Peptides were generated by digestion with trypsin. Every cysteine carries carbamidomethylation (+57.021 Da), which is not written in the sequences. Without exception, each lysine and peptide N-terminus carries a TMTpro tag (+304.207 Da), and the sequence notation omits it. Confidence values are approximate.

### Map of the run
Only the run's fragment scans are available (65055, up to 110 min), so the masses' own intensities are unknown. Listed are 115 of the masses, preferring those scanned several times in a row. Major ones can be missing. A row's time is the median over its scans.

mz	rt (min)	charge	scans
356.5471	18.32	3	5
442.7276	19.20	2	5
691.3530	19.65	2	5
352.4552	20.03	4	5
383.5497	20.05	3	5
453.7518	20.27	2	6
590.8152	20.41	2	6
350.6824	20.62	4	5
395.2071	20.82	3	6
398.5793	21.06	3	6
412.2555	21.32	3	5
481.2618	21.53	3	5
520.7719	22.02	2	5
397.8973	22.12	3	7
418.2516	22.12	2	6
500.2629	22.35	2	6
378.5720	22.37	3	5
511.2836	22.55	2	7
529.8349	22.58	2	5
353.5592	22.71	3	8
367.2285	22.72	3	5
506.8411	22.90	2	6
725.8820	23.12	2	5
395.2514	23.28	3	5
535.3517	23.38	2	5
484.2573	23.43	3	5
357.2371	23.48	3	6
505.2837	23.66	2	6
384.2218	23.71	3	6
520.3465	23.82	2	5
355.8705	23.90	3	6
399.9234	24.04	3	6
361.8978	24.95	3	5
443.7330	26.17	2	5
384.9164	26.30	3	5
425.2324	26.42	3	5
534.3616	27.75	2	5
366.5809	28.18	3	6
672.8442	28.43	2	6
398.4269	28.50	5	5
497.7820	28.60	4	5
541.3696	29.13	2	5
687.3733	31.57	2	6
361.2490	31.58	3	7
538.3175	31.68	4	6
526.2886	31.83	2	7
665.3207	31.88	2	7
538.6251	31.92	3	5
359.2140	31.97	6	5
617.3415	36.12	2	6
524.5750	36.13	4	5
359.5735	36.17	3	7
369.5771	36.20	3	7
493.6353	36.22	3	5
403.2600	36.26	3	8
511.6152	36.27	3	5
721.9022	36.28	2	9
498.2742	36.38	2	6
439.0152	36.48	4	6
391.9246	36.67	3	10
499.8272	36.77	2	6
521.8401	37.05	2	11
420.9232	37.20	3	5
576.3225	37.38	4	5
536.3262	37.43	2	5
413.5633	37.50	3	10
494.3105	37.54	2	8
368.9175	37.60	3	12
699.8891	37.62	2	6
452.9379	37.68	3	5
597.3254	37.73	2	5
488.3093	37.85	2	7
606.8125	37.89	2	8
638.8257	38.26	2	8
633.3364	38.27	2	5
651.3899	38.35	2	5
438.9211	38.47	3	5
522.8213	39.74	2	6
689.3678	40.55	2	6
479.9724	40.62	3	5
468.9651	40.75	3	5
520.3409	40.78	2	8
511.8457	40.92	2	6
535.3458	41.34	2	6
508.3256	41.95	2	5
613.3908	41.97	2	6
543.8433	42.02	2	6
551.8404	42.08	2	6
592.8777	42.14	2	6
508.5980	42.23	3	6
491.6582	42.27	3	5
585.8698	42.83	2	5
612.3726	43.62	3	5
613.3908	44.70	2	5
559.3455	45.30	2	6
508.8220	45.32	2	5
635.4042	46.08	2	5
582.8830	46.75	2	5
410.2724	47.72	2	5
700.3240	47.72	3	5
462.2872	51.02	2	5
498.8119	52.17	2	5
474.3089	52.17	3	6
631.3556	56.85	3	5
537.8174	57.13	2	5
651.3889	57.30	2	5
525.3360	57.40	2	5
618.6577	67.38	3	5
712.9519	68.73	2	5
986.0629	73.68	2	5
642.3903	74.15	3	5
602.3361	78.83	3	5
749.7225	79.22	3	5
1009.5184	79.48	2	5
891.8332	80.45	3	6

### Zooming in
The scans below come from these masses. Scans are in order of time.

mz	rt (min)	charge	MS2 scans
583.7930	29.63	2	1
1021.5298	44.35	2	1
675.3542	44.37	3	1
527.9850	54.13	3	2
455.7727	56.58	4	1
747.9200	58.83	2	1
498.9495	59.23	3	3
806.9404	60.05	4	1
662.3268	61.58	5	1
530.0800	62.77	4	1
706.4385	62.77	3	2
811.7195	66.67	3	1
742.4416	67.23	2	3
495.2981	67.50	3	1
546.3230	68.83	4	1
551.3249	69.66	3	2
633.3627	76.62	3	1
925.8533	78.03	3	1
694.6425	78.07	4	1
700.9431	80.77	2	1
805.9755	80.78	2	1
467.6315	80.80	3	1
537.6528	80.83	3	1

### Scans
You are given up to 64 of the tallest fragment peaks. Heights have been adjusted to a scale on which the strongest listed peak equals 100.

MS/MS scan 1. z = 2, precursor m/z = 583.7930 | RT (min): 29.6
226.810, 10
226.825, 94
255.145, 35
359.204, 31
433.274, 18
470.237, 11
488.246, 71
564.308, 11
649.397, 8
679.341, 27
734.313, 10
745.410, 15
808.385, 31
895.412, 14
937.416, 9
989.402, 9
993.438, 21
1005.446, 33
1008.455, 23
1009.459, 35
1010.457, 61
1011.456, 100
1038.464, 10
Peak annotations: y4 at 488.246, y2-NH3 at 255.145, b4 at 808.385, y3 at 359.204, b3 at 679.341, b1 at 433.274, b5 at 895.412, y4-H2O at 470.237, b2 at 564.308, y6 at 734.313
Peptide call: QMDESPR [0.99]

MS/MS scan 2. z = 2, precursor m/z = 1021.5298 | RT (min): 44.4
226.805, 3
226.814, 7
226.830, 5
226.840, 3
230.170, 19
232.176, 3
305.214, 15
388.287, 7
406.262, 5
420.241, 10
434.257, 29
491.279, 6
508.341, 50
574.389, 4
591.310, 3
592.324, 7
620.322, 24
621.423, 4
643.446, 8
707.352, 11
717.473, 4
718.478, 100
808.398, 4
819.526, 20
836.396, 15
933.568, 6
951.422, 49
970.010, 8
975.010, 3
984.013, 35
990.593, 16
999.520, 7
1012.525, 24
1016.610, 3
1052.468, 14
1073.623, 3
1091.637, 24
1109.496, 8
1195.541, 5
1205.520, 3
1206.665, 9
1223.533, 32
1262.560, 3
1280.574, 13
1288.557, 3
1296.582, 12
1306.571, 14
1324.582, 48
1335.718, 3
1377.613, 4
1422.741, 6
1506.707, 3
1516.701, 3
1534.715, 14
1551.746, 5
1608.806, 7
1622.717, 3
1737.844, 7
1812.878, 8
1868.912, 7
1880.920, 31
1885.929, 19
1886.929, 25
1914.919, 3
Peak annotations: y4 at 718.478, y2 at 508.341, b6 at 951.422, b10 at 1324.582, b13(2+) at 984.013, b9 at 1223.533, b1 at 434.257, y8 at 1091.637, b3 at 620.322, precursor-H2O(2+) at 1012.525, y5 at 819.526, y7 at 990.593, b5 at 836.396, cleaved tag at 305.214, b12 at 1534.715, b7 at 1052.468, b10-H2O at 1306.571, a10 at 1296.582, b4 at 707.352, y9 at 1206.665, b8 at 1109.496, internal PIK at 643.446, y13 at 1608.806, a3 at 592.324, y11 at 1422.741, b2 at 491.279, y6 at 933.568, a9 at 1195.541, a1 at 406.262, a5 at 808.398, y3 at 621.423, b9-H2O at 1205.520, y10 at 1335.718, b13-H2O(2+) at 975.010, y8-H2O at 1073.623, b12-H2O at 1516.701
Peptide call: EGESEDTGNTPIKG [0.99]

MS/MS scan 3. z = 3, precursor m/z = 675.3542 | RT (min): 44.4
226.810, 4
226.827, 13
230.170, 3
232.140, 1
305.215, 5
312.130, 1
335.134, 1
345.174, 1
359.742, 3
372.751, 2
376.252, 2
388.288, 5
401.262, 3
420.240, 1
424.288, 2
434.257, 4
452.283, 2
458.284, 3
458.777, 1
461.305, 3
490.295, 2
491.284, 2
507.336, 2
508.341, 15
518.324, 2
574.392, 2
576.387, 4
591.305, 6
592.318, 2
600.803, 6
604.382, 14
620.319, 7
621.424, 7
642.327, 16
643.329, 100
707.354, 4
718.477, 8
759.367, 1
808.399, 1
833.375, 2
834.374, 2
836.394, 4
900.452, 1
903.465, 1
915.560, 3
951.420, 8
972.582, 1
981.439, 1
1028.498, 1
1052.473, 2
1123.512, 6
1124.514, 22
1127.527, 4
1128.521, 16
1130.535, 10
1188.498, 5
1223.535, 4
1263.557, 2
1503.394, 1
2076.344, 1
Against scan 2, this peptide measures about 18.00 Da lighter. Recurring here: scan 2's b4, b5, b6, b7, b9, y2, y3 and y4. Shifted by that mass: scan 2's y6 to 915.560, y7 to 972.582.
Peak annotations: y2 at 508.341, b6 at 951.420, y4 at 718.477, y3 at 621.424, b3 at 620.319, cleaved tag at 305.215, b1 at 434.257, b4 at 707.354, b9 at 1223.535, b5 at 836.394, y6(2+) at 458.284, y6 at 915.560, y5(2+) at 401.262, y4(2+) at 359.742, b2 at 491.284, b7 at 1052.473, y7 at 972.582, a5 at 808.399
Peptide call: EGESEDTGNT(-h2o)PIKG [0.90]

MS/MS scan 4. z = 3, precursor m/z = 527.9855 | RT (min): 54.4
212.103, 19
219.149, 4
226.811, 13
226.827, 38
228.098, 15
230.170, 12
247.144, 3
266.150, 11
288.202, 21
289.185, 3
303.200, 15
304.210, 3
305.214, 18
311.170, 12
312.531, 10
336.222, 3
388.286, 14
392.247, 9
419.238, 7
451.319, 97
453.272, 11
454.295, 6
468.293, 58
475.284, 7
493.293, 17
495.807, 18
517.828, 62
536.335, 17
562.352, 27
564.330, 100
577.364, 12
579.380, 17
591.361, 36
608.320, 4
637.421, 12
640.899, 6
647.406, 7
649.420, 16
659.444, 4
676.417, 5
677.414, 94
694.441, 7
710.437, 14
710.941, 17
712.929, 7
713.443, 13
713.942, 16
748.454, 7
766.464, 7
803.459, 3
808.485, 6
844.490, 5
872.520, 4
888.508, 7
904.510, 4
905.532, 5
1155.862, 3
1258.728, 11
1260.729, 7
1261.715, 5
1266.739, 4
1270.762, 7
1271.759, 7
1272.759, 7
Peak annotations: none
Peptide call: unassigned

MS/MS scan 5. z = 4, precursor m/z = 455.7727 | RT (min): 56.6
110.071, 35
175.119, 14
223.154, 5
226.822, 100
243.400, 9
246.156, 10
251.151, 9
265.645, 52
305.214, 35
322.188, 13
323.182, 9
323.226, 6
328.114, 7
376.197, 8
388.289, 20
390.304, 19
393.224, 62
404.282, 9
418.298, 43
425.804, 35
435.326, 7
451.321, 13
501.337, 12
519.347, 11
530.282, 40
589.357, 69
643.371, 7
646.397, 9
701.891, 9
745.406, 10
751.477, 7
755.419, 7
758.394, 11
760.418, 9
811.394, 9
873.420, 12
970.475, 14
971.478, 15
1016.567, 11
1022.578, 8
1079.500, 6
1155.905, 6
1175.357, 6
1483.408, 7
Peak annotations: b5(2+) at 589.357, y3 at 393.224, y4(2+) at 265.645, b1 at 418.298, y4 at 530.282, imm(H) at 110.071, cleaved tag at 305.214, b2(2+) at 425.804, a1 at 390.304, y8 iso1 at 971.478, y1 at 175.119, y8 at 970.475, y5(2+) at 322.188, y7 at 873.420, y6 at 758.394, y2 at 246.156, internal IH at 251.151, internal KPDD at 760.418, y9(2+) at 701.891, y3-NH3 at 376.197, internal PDD at 328.114, y5 at 643.371, internal IH-CO at 223.154
Peptide call: IKPDDIHFAR [0.99]

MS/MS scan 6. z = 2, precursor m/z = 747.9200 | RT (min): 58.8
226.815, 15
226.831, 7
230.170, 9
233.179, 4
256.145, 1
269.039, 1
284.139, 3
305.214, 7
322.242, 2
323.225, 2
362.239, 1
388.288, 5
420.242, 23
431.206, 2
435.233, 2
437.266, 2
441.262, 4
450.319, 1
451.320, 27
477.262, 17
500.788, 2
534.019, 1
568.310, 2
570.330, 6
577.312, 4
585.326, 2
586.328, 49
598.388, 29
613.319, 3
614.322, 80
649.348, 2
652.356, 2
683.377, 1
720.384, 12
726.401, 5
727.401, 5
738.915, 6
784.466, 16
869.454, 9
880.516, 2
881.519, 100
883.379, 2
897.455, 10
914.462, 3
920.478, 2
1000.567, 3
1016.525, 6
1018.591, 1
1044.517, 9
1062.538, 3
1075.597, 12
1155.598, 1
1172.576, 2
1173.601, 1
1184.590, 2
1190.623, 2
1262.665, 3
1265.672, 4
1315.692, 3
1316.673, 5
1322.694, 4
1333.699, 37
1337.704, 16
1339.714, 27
Peak annotations: y4 at 881.519, b3 at 614.322, a3 at 586.328, y2 at 598.388, y1 at 451.320, b1 at 420.242, b2 at 477.262, y3 at 784.466, y6 at 1075.597, b5 at 897.455, b6 at 1044.517, a5 at 869.454, cleaved tag at 305.214, precursor-H2O(2+) at 738.915, a6 at 1016.525, y4(2+) at 441.262, internal PW at 284.139, internal PWF at 431.206, internal PW-CO at 256.145
Peptide call: DGHPWFK [0.99]

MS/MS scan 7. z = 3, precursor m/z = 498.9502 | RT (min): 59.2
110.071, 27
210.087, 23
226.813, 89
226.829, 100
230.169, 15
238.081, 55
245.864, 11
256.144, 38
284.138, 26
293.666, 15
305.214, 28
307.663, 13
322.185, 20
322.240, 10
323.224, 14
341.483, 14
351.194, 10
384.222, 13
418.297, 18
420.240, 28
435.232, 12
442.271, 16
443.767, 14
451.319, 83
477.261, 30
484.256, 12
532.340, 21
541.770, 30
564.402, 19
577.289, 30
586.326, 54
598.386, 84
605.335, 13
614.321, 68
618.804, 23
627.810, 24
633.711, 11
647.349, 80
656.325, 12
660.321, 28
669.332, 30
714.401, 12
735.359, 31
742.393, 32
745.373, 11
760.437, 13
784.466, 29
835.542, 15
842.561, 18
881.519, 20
The same neutral mass as scan 6, in a different charge state and at about the same time. Recurring here: that scan's b1, b2, b3, y1, y2, y3 and y4.
Peak annotations: y2 at 598.386, y1 at 451.319, b3 at 614.321, a3 at 586.326, b2 at 477.261, y3 at 784.466, cleaved tag at 305.214, b1 at 420.240, imm(H) at 110.071, y4 at 881.519, y3-NH3(2+) at 384.222, b3(2+) at 307.663
Peptide call: DGHPWFK [0.99]

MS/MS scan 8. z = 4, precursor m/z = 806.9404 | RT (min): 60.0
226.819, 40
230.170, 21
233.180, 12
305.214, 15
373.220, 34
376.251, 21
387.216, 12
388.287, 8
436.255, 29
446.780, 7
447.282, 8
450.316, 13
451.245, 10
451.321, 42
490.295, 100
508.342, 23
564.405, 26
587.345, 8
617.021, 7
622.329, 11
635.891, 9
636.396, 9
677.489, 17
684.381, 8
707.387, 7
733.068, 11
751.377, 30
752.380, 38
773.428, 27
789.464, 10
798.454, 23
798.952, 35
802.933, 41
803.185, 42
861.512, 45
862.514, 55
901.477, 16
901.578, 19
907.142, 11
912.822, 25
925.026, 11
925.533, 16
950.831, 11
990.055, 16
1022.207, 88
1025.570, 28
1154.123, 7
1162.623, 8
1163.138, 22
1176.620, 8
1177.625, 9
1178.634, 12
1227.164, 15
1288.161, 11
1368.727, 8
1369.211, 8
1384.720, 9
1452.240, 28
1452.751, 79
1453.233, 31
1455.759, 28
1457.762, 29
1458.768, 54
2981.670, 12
Peak annotations: b2 at 490.295, y1 at 451.321, b4 at 773.428, y2 at 508.342, b1 at 376.251, y11(2+) iso1 at 925.533, b5 at 901.477, cleaved tag at 305.214, b7 iso2 at 1178.634, y11(2+) at 925.026, b7 iso1 at 1177.625, y15(2+) at 1162.623, b3 at 587.345, b7 at 1176.620, y5(2+) iso1 at 447.282, y11(3+) at 617.021, y15-NH3(2+) at 1154.123, y5(2+) at 446.780
Peptide call: ANPWQQFAETHNKGDRVEGK [0.99]

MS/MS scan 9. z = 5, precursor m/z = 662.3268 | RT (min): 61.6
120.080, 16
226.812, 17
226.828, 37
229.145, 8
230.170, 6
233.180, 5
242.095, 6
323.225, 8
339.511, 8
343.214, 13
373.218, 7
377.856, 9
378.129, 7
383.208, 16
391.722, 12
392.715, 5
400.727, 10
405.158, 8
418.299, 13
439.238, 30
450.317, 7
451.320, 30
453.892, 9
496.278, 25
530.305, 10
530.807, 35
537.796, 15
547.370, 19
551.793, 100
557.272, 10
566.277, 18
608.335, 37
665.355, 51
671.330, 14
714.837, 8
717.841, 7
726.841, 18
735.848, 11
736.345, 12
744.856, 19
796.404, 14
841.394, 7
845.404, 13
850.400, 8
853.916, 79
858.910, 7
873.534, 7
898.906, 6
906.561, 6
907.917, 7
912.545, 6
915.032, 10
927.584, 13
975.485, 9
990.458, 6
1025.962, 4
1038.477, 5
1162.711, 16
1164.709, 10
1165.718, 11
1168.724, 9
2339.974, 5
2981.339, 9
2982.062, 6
Peak annotations: b7(2+) at 551.793, b12(2+) at 853.916, b9(2+) at 665.355, b8(2+) at 608.335, b5(2+) at 439.238, y12(2+) at 744.856, y9(2+) at 566.277, imm(F) at 120.080, b11(2+) at 796.404, y11-H2O(2+) at 671.330, b12-NH3(2+) at 845.404, y5(2+) at 343.214, y6-H2O(2+) at 391.722, y12-NH3(2+) at 736.345, y12-H2O(2+) at 735.848, y6(2+) at 400.727, y9-H2O(2+) at 557.272, y11(3+) at 453.892, y9(3+) at 377.856, y8(3+) at 339.511, y5(3+) at 229.145, y14-NH3(2+) at 850.400, internal FDD at 378.129, y3 at 373.218, y15-NH3(2+) at 907.917, y14(2+) at 858.910
Peptide call: TERGEPQINFDDIELDDTDDRRPTR [0.99]

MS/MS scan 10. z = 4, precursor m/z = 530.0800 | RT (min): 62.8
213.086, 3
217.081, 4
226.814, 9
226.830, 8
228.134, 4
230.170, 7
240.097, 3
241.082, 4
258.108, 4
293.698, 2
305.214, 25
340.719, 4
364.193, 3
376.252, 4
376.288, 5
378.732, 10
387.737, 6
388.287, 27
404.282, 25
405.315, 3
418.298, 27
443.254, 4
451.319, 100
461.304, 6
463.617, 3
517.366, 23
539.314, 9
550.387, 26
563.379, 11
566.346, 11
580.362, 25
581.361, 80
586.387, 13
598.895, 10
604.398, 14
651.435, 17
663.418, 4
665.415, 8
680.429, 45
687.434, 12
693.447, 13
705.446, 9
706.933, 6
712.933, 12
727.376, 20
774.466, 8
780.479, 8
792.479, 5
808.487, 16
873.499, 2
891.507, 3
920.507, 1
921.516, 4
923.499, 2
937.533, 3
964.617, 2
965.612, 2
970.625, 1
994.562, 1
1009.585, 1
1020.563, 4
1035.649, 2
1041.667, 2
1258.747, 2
Peak annotations: y1 at 451.319, cleaved tag at 305.214, y2 at 580.362, b1 at 404.282, b2 at 517.366, b3 at 604.398, y3 at 693.447, b3-H2O at 586.387, b8(2+) at 712.933, b4-H2O at 687.434, y4(2+) at 563.379, y5(2+) at 598.895, b4 at 705.446, b5-H2O at 774.466, y7(2+) at 706.933, a1 at 376.288, b5 at 792.479, b6 at 921.516, internal SE at 217.081, y6(2+) at 663.418
Peptide call: VLSTSEAKLEK [0.65]; VLSTSEAKIEK [0.35]
The sequence fits with Ile and with Leu.

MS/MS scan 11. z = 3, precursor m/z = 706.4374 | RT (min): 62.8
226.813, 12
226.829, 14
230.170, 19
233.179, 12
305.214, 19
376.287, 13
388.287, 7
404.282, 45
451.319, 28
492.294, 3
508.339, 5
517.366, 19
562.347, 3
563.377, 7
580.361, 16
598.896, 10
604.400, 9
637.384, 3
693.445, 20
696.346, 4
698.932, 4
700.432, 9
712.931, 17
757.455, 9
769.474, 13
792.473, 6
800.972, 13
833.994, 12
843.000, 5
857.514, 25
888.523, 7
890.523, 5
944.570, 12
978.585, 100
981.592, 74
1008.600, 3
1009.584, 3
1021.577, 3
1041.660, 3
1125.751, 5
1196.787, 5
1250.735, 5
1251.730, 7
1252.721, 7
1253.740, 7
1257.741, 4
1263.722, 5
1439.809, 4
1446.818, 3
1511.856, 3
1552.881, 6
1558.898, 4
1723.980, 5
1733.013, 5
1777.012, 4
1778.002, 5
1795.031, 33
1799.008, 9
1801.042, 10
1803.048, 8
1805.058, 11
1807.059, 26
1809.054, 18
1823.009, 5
Peak annotations: b1 at 404.282, y1 at 451.319, y10(2+) at 857.514, y3 at 693.445, cleaved tag at 305.214, b2 at 517.366, b8(2+) at 712.931, y2 at 580.361, y9(2+) at 800.972, a1 at 376.287, b9(2+) at 769.474, b10(2+) at 833.994, y5(2+) at 598.896, precursor-H2O(3+) at 700.432, b3 at 604.400, y8(2+) at 757.455, y4(2+) at 563.377, b5 at 792.473, y4 at 1125.751, y5 at 1196.787, y2-H2O at 562.347
Peptide call: VLSTSEAKLEK [0.65]; VLSTSEAKIEK [0.35]
The sequence fits with Ile and with Leu.

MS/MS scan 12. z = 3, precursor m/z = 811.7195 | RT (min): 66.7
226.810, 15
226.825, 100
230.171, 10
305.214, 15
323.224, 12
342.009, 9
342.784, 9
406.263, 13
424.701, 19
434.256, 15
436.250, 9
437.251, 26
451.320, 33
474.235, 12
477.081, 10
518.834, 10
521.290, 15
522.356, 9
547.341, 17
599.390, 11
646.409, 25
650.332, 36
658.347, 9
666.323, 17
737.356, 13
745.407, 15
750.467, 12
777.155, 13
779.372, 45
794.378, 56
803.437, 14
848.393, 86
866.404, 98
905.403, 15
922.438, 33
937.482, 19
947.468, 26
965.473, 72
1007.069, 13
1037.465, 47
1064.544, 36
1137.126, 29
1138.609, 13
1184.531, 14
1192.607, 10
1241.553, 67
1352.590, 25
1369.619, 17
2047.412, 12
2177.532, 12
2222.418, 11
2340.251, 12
Peak annotations: b5 at 866.404, b5-H2O at 848.393, b6 at 965.473, y11 at 1241.553, y7 at 794.378, y9 at 1037.465, b4 at 779.372, b3 at 650.332, b7 at 1064.544, y8 at 922.438, y3 at 437.251, b6-H2O at 947.468, y12-NH3 at 1352.590, a6 at 937.482, y5 at 666.323, y12 at 1369.619, y8-NH3 at 905.403, cleaved tag at 305.214, b2 at 521.290, y10 at 1184.531, y6 at 737.356, b1 at 406.263, b8 at 1192.607
Peptide call: TDEESVVQGFDQGANDYVR [0.99]

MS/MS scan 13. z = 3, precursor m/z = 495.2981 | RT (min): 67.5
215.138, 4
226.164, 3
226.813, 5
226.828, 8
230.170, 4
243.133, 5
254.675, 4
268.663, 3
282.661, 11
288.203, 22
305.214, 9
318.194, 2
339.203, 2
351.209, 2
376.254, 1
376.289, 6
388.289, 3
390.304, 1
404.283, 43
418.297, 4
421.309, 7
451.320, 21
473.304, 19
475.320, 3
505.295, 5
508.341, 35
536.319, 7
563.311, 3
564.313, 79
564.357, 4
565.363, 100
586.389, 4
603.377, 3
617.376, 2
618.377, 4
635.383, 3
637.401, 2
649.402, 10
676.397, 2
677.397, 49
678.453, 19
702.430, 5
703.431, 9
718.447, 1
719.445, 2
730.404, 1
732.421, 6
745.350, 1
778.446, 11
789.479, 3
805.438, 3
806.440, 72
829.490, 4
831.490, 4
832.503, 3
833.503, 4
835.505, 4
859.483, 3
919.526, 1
Peak annotations: y3 at 565.363, b2 at 564.313, b4 at 806.440, b3 at 677.397, b1 at 404.283, y2 at 508.341, y1 at 451.320, y4 at 678.453, a4 at 778.446, a3 at 649.402, cleaved tag at 305.214, a2 at 536.319, a1 at 376.289, internal LE at 243.133, y2(2+) at 254.675, internal LE-CO at 215.138, y1(2+) at 226.164, y5-H2O at 789.479, b5 at 919.526
Peptide call: VCLELGGK [0.99]

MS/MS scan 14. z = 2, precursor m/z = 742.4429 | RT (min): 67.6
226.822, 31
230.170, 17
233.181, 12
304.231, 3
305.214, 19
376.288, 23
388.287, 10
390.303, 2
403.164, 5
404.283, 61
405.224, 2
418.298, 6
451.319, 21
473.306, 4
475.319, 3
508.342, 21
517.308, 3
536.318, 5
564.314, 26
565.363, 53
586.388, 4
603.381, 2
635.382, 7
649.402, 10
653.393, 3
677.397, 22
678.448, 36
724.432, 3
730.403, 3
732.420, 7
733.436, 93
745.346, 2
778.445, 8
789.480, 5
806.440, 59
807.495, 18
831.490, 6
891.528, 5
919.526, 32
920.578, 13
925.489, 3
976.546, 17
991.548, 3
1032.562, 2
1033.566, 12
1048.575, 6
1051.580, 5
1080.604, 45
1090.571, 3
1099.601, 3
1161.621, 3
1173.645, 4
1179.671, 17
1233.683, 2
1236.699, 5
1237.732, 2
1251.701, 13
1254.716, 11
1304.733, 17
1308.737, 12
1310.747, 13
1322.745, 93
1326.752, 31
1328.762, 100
Same neutral mass as scan 13, in a different charge state and at about the same time. Shared peaks include scan 13's b2, b3, b4, b5, y1, y2, y3 and y4.
Peak annotations: precursor-H2O(2+) at 733.436, b1 at 404.283, b4 at 806.440, y3 at 565.363, y7 at 1080.604, y4 at 678.448, b5 at 919.526, b2 at 564.314, a1 at 376.288, b3 at 677.397, y2 at 508.342, y1 at 451.319, cleaved tag at 305.214, y5 at 807.495, b6 at 976.546, y6 at 920.578, b7 at 1033.566, a3 at 649.402, a4 at 778.445, y5-H2O at 789.480, a2 at 536.318, internal CLE at 403.164, a5 at 891.528
Peptide call: VCLELGGK [0.99]

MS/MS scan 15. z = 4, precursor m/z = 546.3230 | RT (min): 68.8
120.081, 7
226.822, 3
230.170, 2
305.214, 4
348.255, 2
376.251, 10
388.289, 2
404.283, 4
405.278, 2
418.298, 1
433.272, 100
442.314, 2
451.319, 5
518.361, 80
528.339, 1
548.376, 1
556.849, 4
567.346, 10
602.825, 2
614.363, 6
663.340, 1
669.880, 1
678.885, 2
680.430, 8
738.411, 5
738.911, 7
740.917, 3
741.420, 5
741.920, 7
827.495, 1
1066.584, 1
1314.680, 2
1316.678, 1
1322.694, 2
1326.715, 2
Peak annotations: b2 at 567.346, b3 at 680.430, imm(F) at 120.081, y1 at 451.319, b1 at 404.283, y5(2+) at 556.849, cleaved tag at 305.214, y2(2+) at 442.314, y7-NH3(2+) at 669.880, b4 at 827.495, y4(2+) at 528.339
Peptide call: VYIFENGGDKK [0.90]

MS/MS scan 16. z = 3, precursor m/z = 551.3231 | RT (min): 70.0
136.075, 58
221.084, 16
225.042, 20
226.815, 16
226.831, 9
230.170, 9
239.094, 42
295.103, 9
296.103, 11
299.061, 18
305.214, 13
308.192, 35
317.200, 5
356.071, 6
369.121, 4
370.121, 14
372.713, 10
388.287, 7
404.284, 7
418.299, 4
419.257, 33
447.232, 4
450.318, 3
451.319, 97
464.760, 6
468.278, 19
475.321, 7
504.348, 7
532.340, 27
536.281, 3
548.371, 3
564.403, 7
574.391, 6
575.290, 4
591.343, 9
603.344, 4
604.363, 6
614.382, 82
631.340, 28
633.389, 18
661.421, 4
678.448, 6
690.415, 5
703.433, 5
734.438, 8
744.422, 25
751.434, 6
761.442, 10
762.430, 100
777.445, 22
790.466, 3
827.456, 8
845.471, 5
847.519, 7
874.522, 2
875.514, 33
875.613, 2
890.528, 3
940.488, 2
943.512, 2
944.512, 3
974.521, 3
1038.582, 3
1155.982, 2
Peak annotations: b4 at 762.430, y1 at 451.319, y2 at 614.382, imm(Y) at 136.075, b1 at 419.257, b5 at 875.514, b2 at 532.340, b4-H2O at 744.422, y3 at 777.445, b3 at 633.389, cleaved tag at 305.214, a4 at 734.438, a5 at 847.519, a2 at 504.348, b6 at 1038.582, y4 at 890.528
Peptide call: NITELYYK [0.99]

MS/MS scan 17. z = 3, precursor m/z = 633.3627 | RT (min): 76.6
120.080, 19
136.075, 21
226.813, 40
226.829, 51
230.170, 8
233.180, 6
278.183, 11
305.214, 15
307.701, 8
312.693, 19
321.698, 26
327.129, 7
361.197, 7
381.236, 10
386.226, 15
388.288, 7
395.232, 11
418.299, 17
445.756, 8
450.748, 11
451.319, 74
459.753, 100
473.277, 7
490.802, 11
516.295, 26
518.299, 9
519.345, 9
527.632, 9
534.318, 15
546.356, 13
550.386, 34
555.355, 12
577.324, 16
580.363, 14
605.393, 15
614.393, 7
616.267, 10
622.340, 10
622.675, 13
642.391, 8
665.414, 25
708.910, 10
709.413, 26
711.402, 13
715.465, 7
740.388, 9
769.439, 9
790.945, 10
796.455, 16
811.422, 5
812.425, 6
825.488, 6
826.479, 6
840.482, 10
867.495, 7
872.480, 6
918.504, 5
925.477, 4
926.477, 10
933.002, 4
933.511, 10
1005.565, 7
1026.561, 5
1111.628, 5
Peak annotations: b5(2+) at 459.753, y1 at 451.319, y2 at 550.386, b3(2+) at 321.698, b6(2+) at 516.295, y3 at 665.414, imm(F) at 120.080, b3-H2O(2+) at 312.693, b1 at 418.299, y4 at 796.455, cleaved tag at 305.214, b4-H2O(2+) at 386.226, b2 at 555.355, b2(2+) at 278.183, b4(2+) at 395.232, b5-H2O(2+) at 450.748, b3 at 642.391, a3 at 614.393, y5 at 867.495, b5 at 918.504
Peptide call: LHSFELAMDVK [0.99]
Probably mixed in: SAGGYANFLMEK (3+), giving b4 at 577.324, y2 at 580.363, y3 at 711.402, b5 at 740.388, b6 at 811.422

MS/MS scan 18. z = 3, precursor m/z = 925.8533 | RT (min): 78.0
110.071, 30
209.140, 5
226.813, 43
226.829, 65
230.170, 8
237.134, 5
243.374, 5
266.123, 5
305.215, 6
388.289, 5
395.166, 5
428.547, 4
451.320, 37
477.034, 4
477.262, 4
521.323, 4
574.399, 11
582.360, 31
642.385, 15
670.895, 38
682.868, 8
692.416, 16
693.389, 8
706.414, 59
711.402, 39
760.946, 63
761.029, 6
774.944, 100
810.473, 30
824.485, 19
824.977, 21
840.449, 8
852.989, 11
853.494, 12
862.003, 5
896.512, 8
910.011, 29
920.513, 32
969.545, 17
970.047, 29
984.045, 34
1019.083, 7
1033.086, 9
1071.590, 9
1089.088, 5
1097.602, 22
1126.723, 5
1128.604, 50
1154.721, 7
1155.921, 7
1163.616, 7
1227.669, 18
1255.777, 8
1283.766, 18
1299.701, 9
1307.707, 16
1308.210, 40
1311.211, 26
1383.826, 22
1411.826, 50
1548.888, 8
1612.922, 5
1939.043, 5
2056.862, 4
Peak annotations: b12(2+) at 774.944, b11(2+) at 706.414, b11 at 1411.826, y7 at 1128.604, y3 at 711.402, b10(2+) at 670.895, y1 at 451.320, y2 at 582.360, y4 at 810.473, imm(H) at 110.071, b15(2+) at 910.011, a11 at 1383.826, b18(2+) at 1097.602, b13(2+) at 824.485, b9 at 1283.766, y8 at 1227.669, b9(2+) at 642.385, b14(2+) iso1 at 853.494, b2 at 574.399, b14(2+) at 852.989, b17(2+) at 1033.086, y6 at 1071.590, y3-H2O at 693.389, y9(2+) at 682.868, b12 at 1548.888, a9 at 1255.777, b8 at 1154.721, cleaved tag at 305.215, b18-NH3(2+) at 1089.088, internal GAH at 266.123, internal HV-CO at 209.140, internal HV at 237.134, internal EGAH at 395.166, a8 at 1126.723, b7(2+) at 521.323
Peptide call: LRPGAELLEGAHVGNFVEMK [0.99]

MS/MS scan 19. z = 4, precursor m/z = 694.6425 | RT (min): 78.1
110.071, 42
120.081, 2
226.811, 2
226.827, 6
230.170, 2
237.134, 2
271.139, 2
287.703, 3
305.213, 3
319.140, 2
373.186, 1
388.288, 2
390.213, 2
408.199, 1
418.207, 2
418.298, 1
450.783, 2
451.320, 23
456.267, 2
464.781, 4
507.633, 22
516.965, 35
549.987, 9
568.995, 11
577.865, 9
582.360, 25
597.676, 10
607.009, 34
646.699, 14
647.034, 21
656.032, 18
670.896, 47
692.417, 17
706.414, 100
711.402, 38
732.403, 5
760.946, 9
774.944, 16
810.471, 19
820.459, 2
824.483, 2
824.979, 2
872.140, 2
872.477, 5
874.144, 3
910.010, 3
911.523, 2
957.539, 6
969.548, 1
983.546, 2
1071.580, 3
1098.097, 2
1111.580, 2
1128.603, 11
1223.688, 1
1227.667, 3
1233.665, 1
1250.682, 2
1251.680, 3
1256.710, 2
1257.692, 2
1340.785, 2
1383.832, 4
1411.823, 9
Same neutral mass as scan 18, at another charge and at about the same time. The peaks in common include that scan's b15(2+), y1, y2, y3, y4, y6, y7 and y8.
Peak annotations: b11(2+) at 706.414, b10(2+) at 670.896, imm(H) at 110.071, y3 at 711.402, b12(3+) at 516.965, b15(3+) at 607.009, y2 at 582.360, y1 at 451.320, y4 at 810.471, b16(3+) at 656.032, b12(2+) at 774.944, y7 at 1128.603, b14(3+) at 568.995, b13(3+) at 549.987, b8(2+) at 577.865, b11 at 1411.823, y5 at 957.539, b6(2+) at 464.781, a11 at 1383.832, b15(2+) at 910.010, cleaved tag at 305.213, y8 at 1227.667, y6 at 1071.580, b2(2+) at 287.703, b13(2+) iso1 at 824.979, internal VGN at 271.139, internal VGNF at 418.207, b13(2+) at 824.483, imm(F) at 120.081, b6-NH3 at 911.523, internal GNF at 319.140, b16(2+) at 983.546, internal HV at 237.134, y7-NH3 at 1111.580, b6-NH3(2+) at 456.267, b10 at 1340.785, internal HVGN at 408.199, b1 at 418.298
Peptide call: LRPGAELLEGAHVGNFVEMK [0.99]

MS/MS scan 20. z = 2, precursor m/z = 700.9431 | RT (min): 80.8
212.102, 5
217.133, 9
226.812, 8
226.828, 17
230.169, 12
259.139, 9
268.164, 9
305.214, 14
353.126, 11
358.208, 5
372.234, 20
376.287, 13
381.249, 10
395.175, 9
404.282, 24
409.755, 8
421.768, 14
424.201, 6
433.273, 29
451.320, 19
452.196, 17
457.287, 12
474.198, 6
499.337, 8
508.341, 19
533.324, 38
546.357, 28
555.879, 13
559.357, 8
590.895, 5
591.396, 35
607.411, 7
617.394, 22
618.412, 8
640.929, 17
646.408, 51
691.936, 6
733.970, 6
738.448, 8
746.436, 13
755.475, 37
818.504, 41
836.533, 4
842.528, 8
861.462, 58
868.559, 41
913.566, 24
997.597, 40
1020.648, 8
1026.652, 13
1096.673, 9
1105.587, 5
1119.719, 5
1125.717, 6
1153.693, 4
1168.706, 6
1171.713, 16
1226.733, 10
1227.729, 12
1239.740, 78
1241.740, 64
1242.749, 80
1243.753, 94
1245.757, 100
Peak annotations: b3 at 646.408, y8 at 868.559, y9 at 997.597, b2 at 533.324, y7 at 755.475, b1 at 404.282, b6 at 913.566, cleaved tag at 305.214, b7 at 1026.652, a1 at 376.287, internal IPVA at 381.249, y2-NH3 at 259.139, internal PVA at 268.164, b5 at 842.528, a3 at 618.412, y7-NH3 at 738.448, y5 at 559.357, b8 at 1125.717, precursor-H2O(2+) at 691.936, y3-NH3 at 358.208
Peptide call: VEIPVALVTR [0.50]; VELPVALVTR [0.50]
The sequence fits with Ile and with Leu.

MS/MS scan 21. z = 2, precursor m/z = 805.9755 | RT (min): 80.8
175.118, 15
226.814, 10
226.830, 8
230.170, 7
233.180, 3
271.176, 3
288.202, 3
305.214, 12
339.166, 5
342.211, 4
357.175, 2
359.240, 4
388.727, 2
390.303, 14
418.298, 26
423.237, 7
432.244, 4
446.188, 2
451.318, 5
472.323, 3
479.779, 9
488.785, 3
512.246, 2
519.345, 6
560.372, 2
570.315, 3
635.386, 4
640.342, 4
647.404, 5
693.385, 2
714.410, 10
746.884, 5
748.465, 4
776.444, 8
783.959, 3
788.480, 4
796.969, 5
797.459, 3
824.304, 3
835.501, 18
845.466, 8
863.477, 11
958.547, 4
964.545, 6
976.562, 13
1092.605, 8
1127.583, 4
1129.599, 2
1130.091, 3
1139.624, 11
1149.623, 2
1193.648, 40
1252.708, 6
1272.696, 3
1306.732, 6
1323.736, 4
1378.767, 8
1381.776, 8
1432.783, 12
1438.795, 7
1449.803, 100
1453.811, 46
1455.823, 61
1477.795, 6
Peak annotations: y10 at 1193.648, b1 at 418.298, y7 at 835.501, y1 at 175.118, a1 at 390.303, b6 at 976.562, cleaved tag at 305.214, b7 at 1139.624, b5 at 863.477, b5-H2O at 845.466, y9 at 1092.605, b4 at 776.444, y8 at 964.545, b8 at 1252.708, b2 at 519.345, b3 at 647.404, precursor-H2O(2+) at 796.969, y5 at 635.386, b6-H2O at 958.547, b9 at 1323.736, y3 at 359.240, y3-NH3 at 342.211, y6 at 748.465, y2-NH3 at 271.176, y4 at 472.323, precursor-NH3(2+) at 797.459, y2 at 288.202, internal TQES at 446.188
Peptide call: ITQESLYLALR [0.99]

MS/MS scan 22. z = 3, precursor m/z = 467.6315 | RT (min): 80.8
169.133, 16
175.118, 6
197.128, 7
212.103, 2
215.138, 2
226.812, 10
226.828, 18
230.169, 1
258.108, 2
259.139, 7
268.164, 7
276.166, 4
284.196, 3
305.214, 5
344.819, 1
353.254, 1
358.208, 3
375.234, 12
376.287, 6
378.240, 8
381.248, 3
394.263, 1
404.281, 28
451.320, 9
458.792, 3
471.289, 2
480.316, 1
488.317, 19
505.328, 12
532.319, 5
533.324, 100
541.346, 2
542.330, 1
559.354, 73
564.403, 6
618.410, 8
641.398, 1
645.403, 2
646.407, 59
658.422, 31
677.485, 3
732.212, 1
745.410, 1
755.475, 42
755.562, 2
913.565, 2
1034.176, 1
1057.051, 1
Peak annotations: b2 at 533.324, y5 at 559.354, b3 at 646.407, y7 at 755.475, y6 at 658.422, b1 at 404.281, y4 at 488.317, internal PV-CO at 169.133, y3 at 375.234, a2 at 505.328, a3 at 618.410, y7(2+) at 378.240, y2-NH3 at 259.139, internal PV at 197.128, internal PVA at 268.164, y1 at 175.118, a1 at 376.287, cleaved tag at 305.214, y2 at 276.166, internal IPVA at 381.248, y3-NH3 at 358.208, internal VAL at 284.196, y4-NH3 at 471.289, y5-H2O at 541.346, b6 at 913.565, y6-NH3 at 641.398, y5-NH3 at 542.330, internal PVALV at 480.316
Peptide call: VEIPVALVTR [0.50]; VELPVALVTR [0.50]
The sequence fits with Ile and with Leu.

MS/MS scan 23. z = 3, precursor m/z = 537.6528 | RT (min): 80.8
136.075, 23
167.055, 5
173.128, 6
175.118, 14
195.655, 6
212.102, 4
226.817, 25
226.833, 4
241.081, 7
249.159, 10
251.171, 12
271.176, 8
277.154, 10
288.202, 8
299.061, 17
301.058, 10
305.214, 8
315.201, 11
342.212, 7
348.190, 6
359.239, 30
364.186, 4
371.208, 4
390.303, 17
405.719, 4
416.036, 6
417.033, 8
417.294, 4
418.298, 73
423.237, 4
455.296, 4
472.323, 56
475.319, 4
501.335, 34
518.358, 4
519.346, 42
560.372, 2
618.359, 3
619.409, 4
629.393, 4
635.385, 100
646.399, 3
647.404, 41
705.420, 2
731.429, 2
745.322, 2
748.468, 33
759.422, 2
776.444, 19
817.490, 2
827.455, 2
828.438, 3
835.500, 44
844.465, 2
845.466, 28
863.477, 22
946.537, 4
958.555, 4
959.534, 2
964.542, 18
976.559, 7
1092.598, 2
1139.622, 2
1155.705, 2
The same neutral mass as scan 21, at another charge and at about the same time. The peaks in common include that scan's y2, y3, y4, y5, y6, y7, y8 and y9.
Peak annotations: y5 at 635.385, b1 at 418.298, y4 at 472.323, y7 at 835.500, b2 at 519.346, b3 at 647.404, b2-H2O at 501.335, y6 at 748.468, y3 at 359.239, b5-H2O at 845.466, imm(Y) at 136.075, b5 at 863.477, b4 at 776.444, y8 at 964.542, a1 at 390.303, y1 at 175.118, internal LY-CO at 249.159, internal LY at 277.154, cleaved tag at 305.214, y2 at 288.202, y2-NH3 at 271.176, b6 at 976.559, y3-NH3 at 342.212, internal YLA at 348.190, internal SLY at 364.186, b3-H2O at 629.393, a3 at 619.409, y4-NH3 at 455.296, b6-H2O at 958.555, y8-H2O at 946.537, y5-NH3 at 618.359, b4-NH3 at 759.422, b6-NH3 at 959.534, y7-H2O at 817.490, b7 at 1139.622, y9 at 1092.598
Peptide call: ITQESLYLALR [0.99]

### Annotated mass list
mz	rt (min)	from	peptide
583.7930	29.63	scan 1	QMDESPR
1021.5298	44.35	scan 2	EGESEDTGNTPIKG
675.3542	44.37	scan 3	EGESEDTGNT(-h2o)PIKG
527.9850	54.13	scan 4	unlabelled
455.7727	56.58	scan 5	IKPDDIHFAR
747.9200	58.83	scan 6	DGHPWFK
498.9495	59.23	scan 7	DGHPWFK
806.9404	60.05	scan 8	ANPWQQFAETHNKGDRVEGK
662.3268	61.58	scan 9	TERGEPQINFDDIELDDTDDRRPTR
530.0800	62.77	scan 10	VLSTSEAKLEK (I or L uncertain)
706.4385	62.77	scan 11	VLSTSEAKLEK (I or L uncertain)
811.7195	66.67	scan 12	TDEESVVQGFDQGANDYVR
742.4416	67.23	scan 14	VCLELGGK
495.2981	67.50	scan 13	VCLELGGK
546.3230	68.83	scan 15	VYIFENGGDKK
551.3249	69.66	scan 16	NITELYYK
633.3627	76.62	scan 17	LHSFELAMDVK
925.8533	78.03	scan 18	LRPGAELLEGAHVGNFVEMK
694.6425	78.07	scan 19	LRPGAELLEGAHVGNFVEMK
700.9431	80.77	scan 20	VEIPVALVTR (I or L uncertain)
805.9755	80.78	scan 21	ITQESLYLALR
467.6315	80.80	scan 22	VEIPVALVTR (I or L uncertain)
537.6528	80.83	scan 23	ITQESLYLALR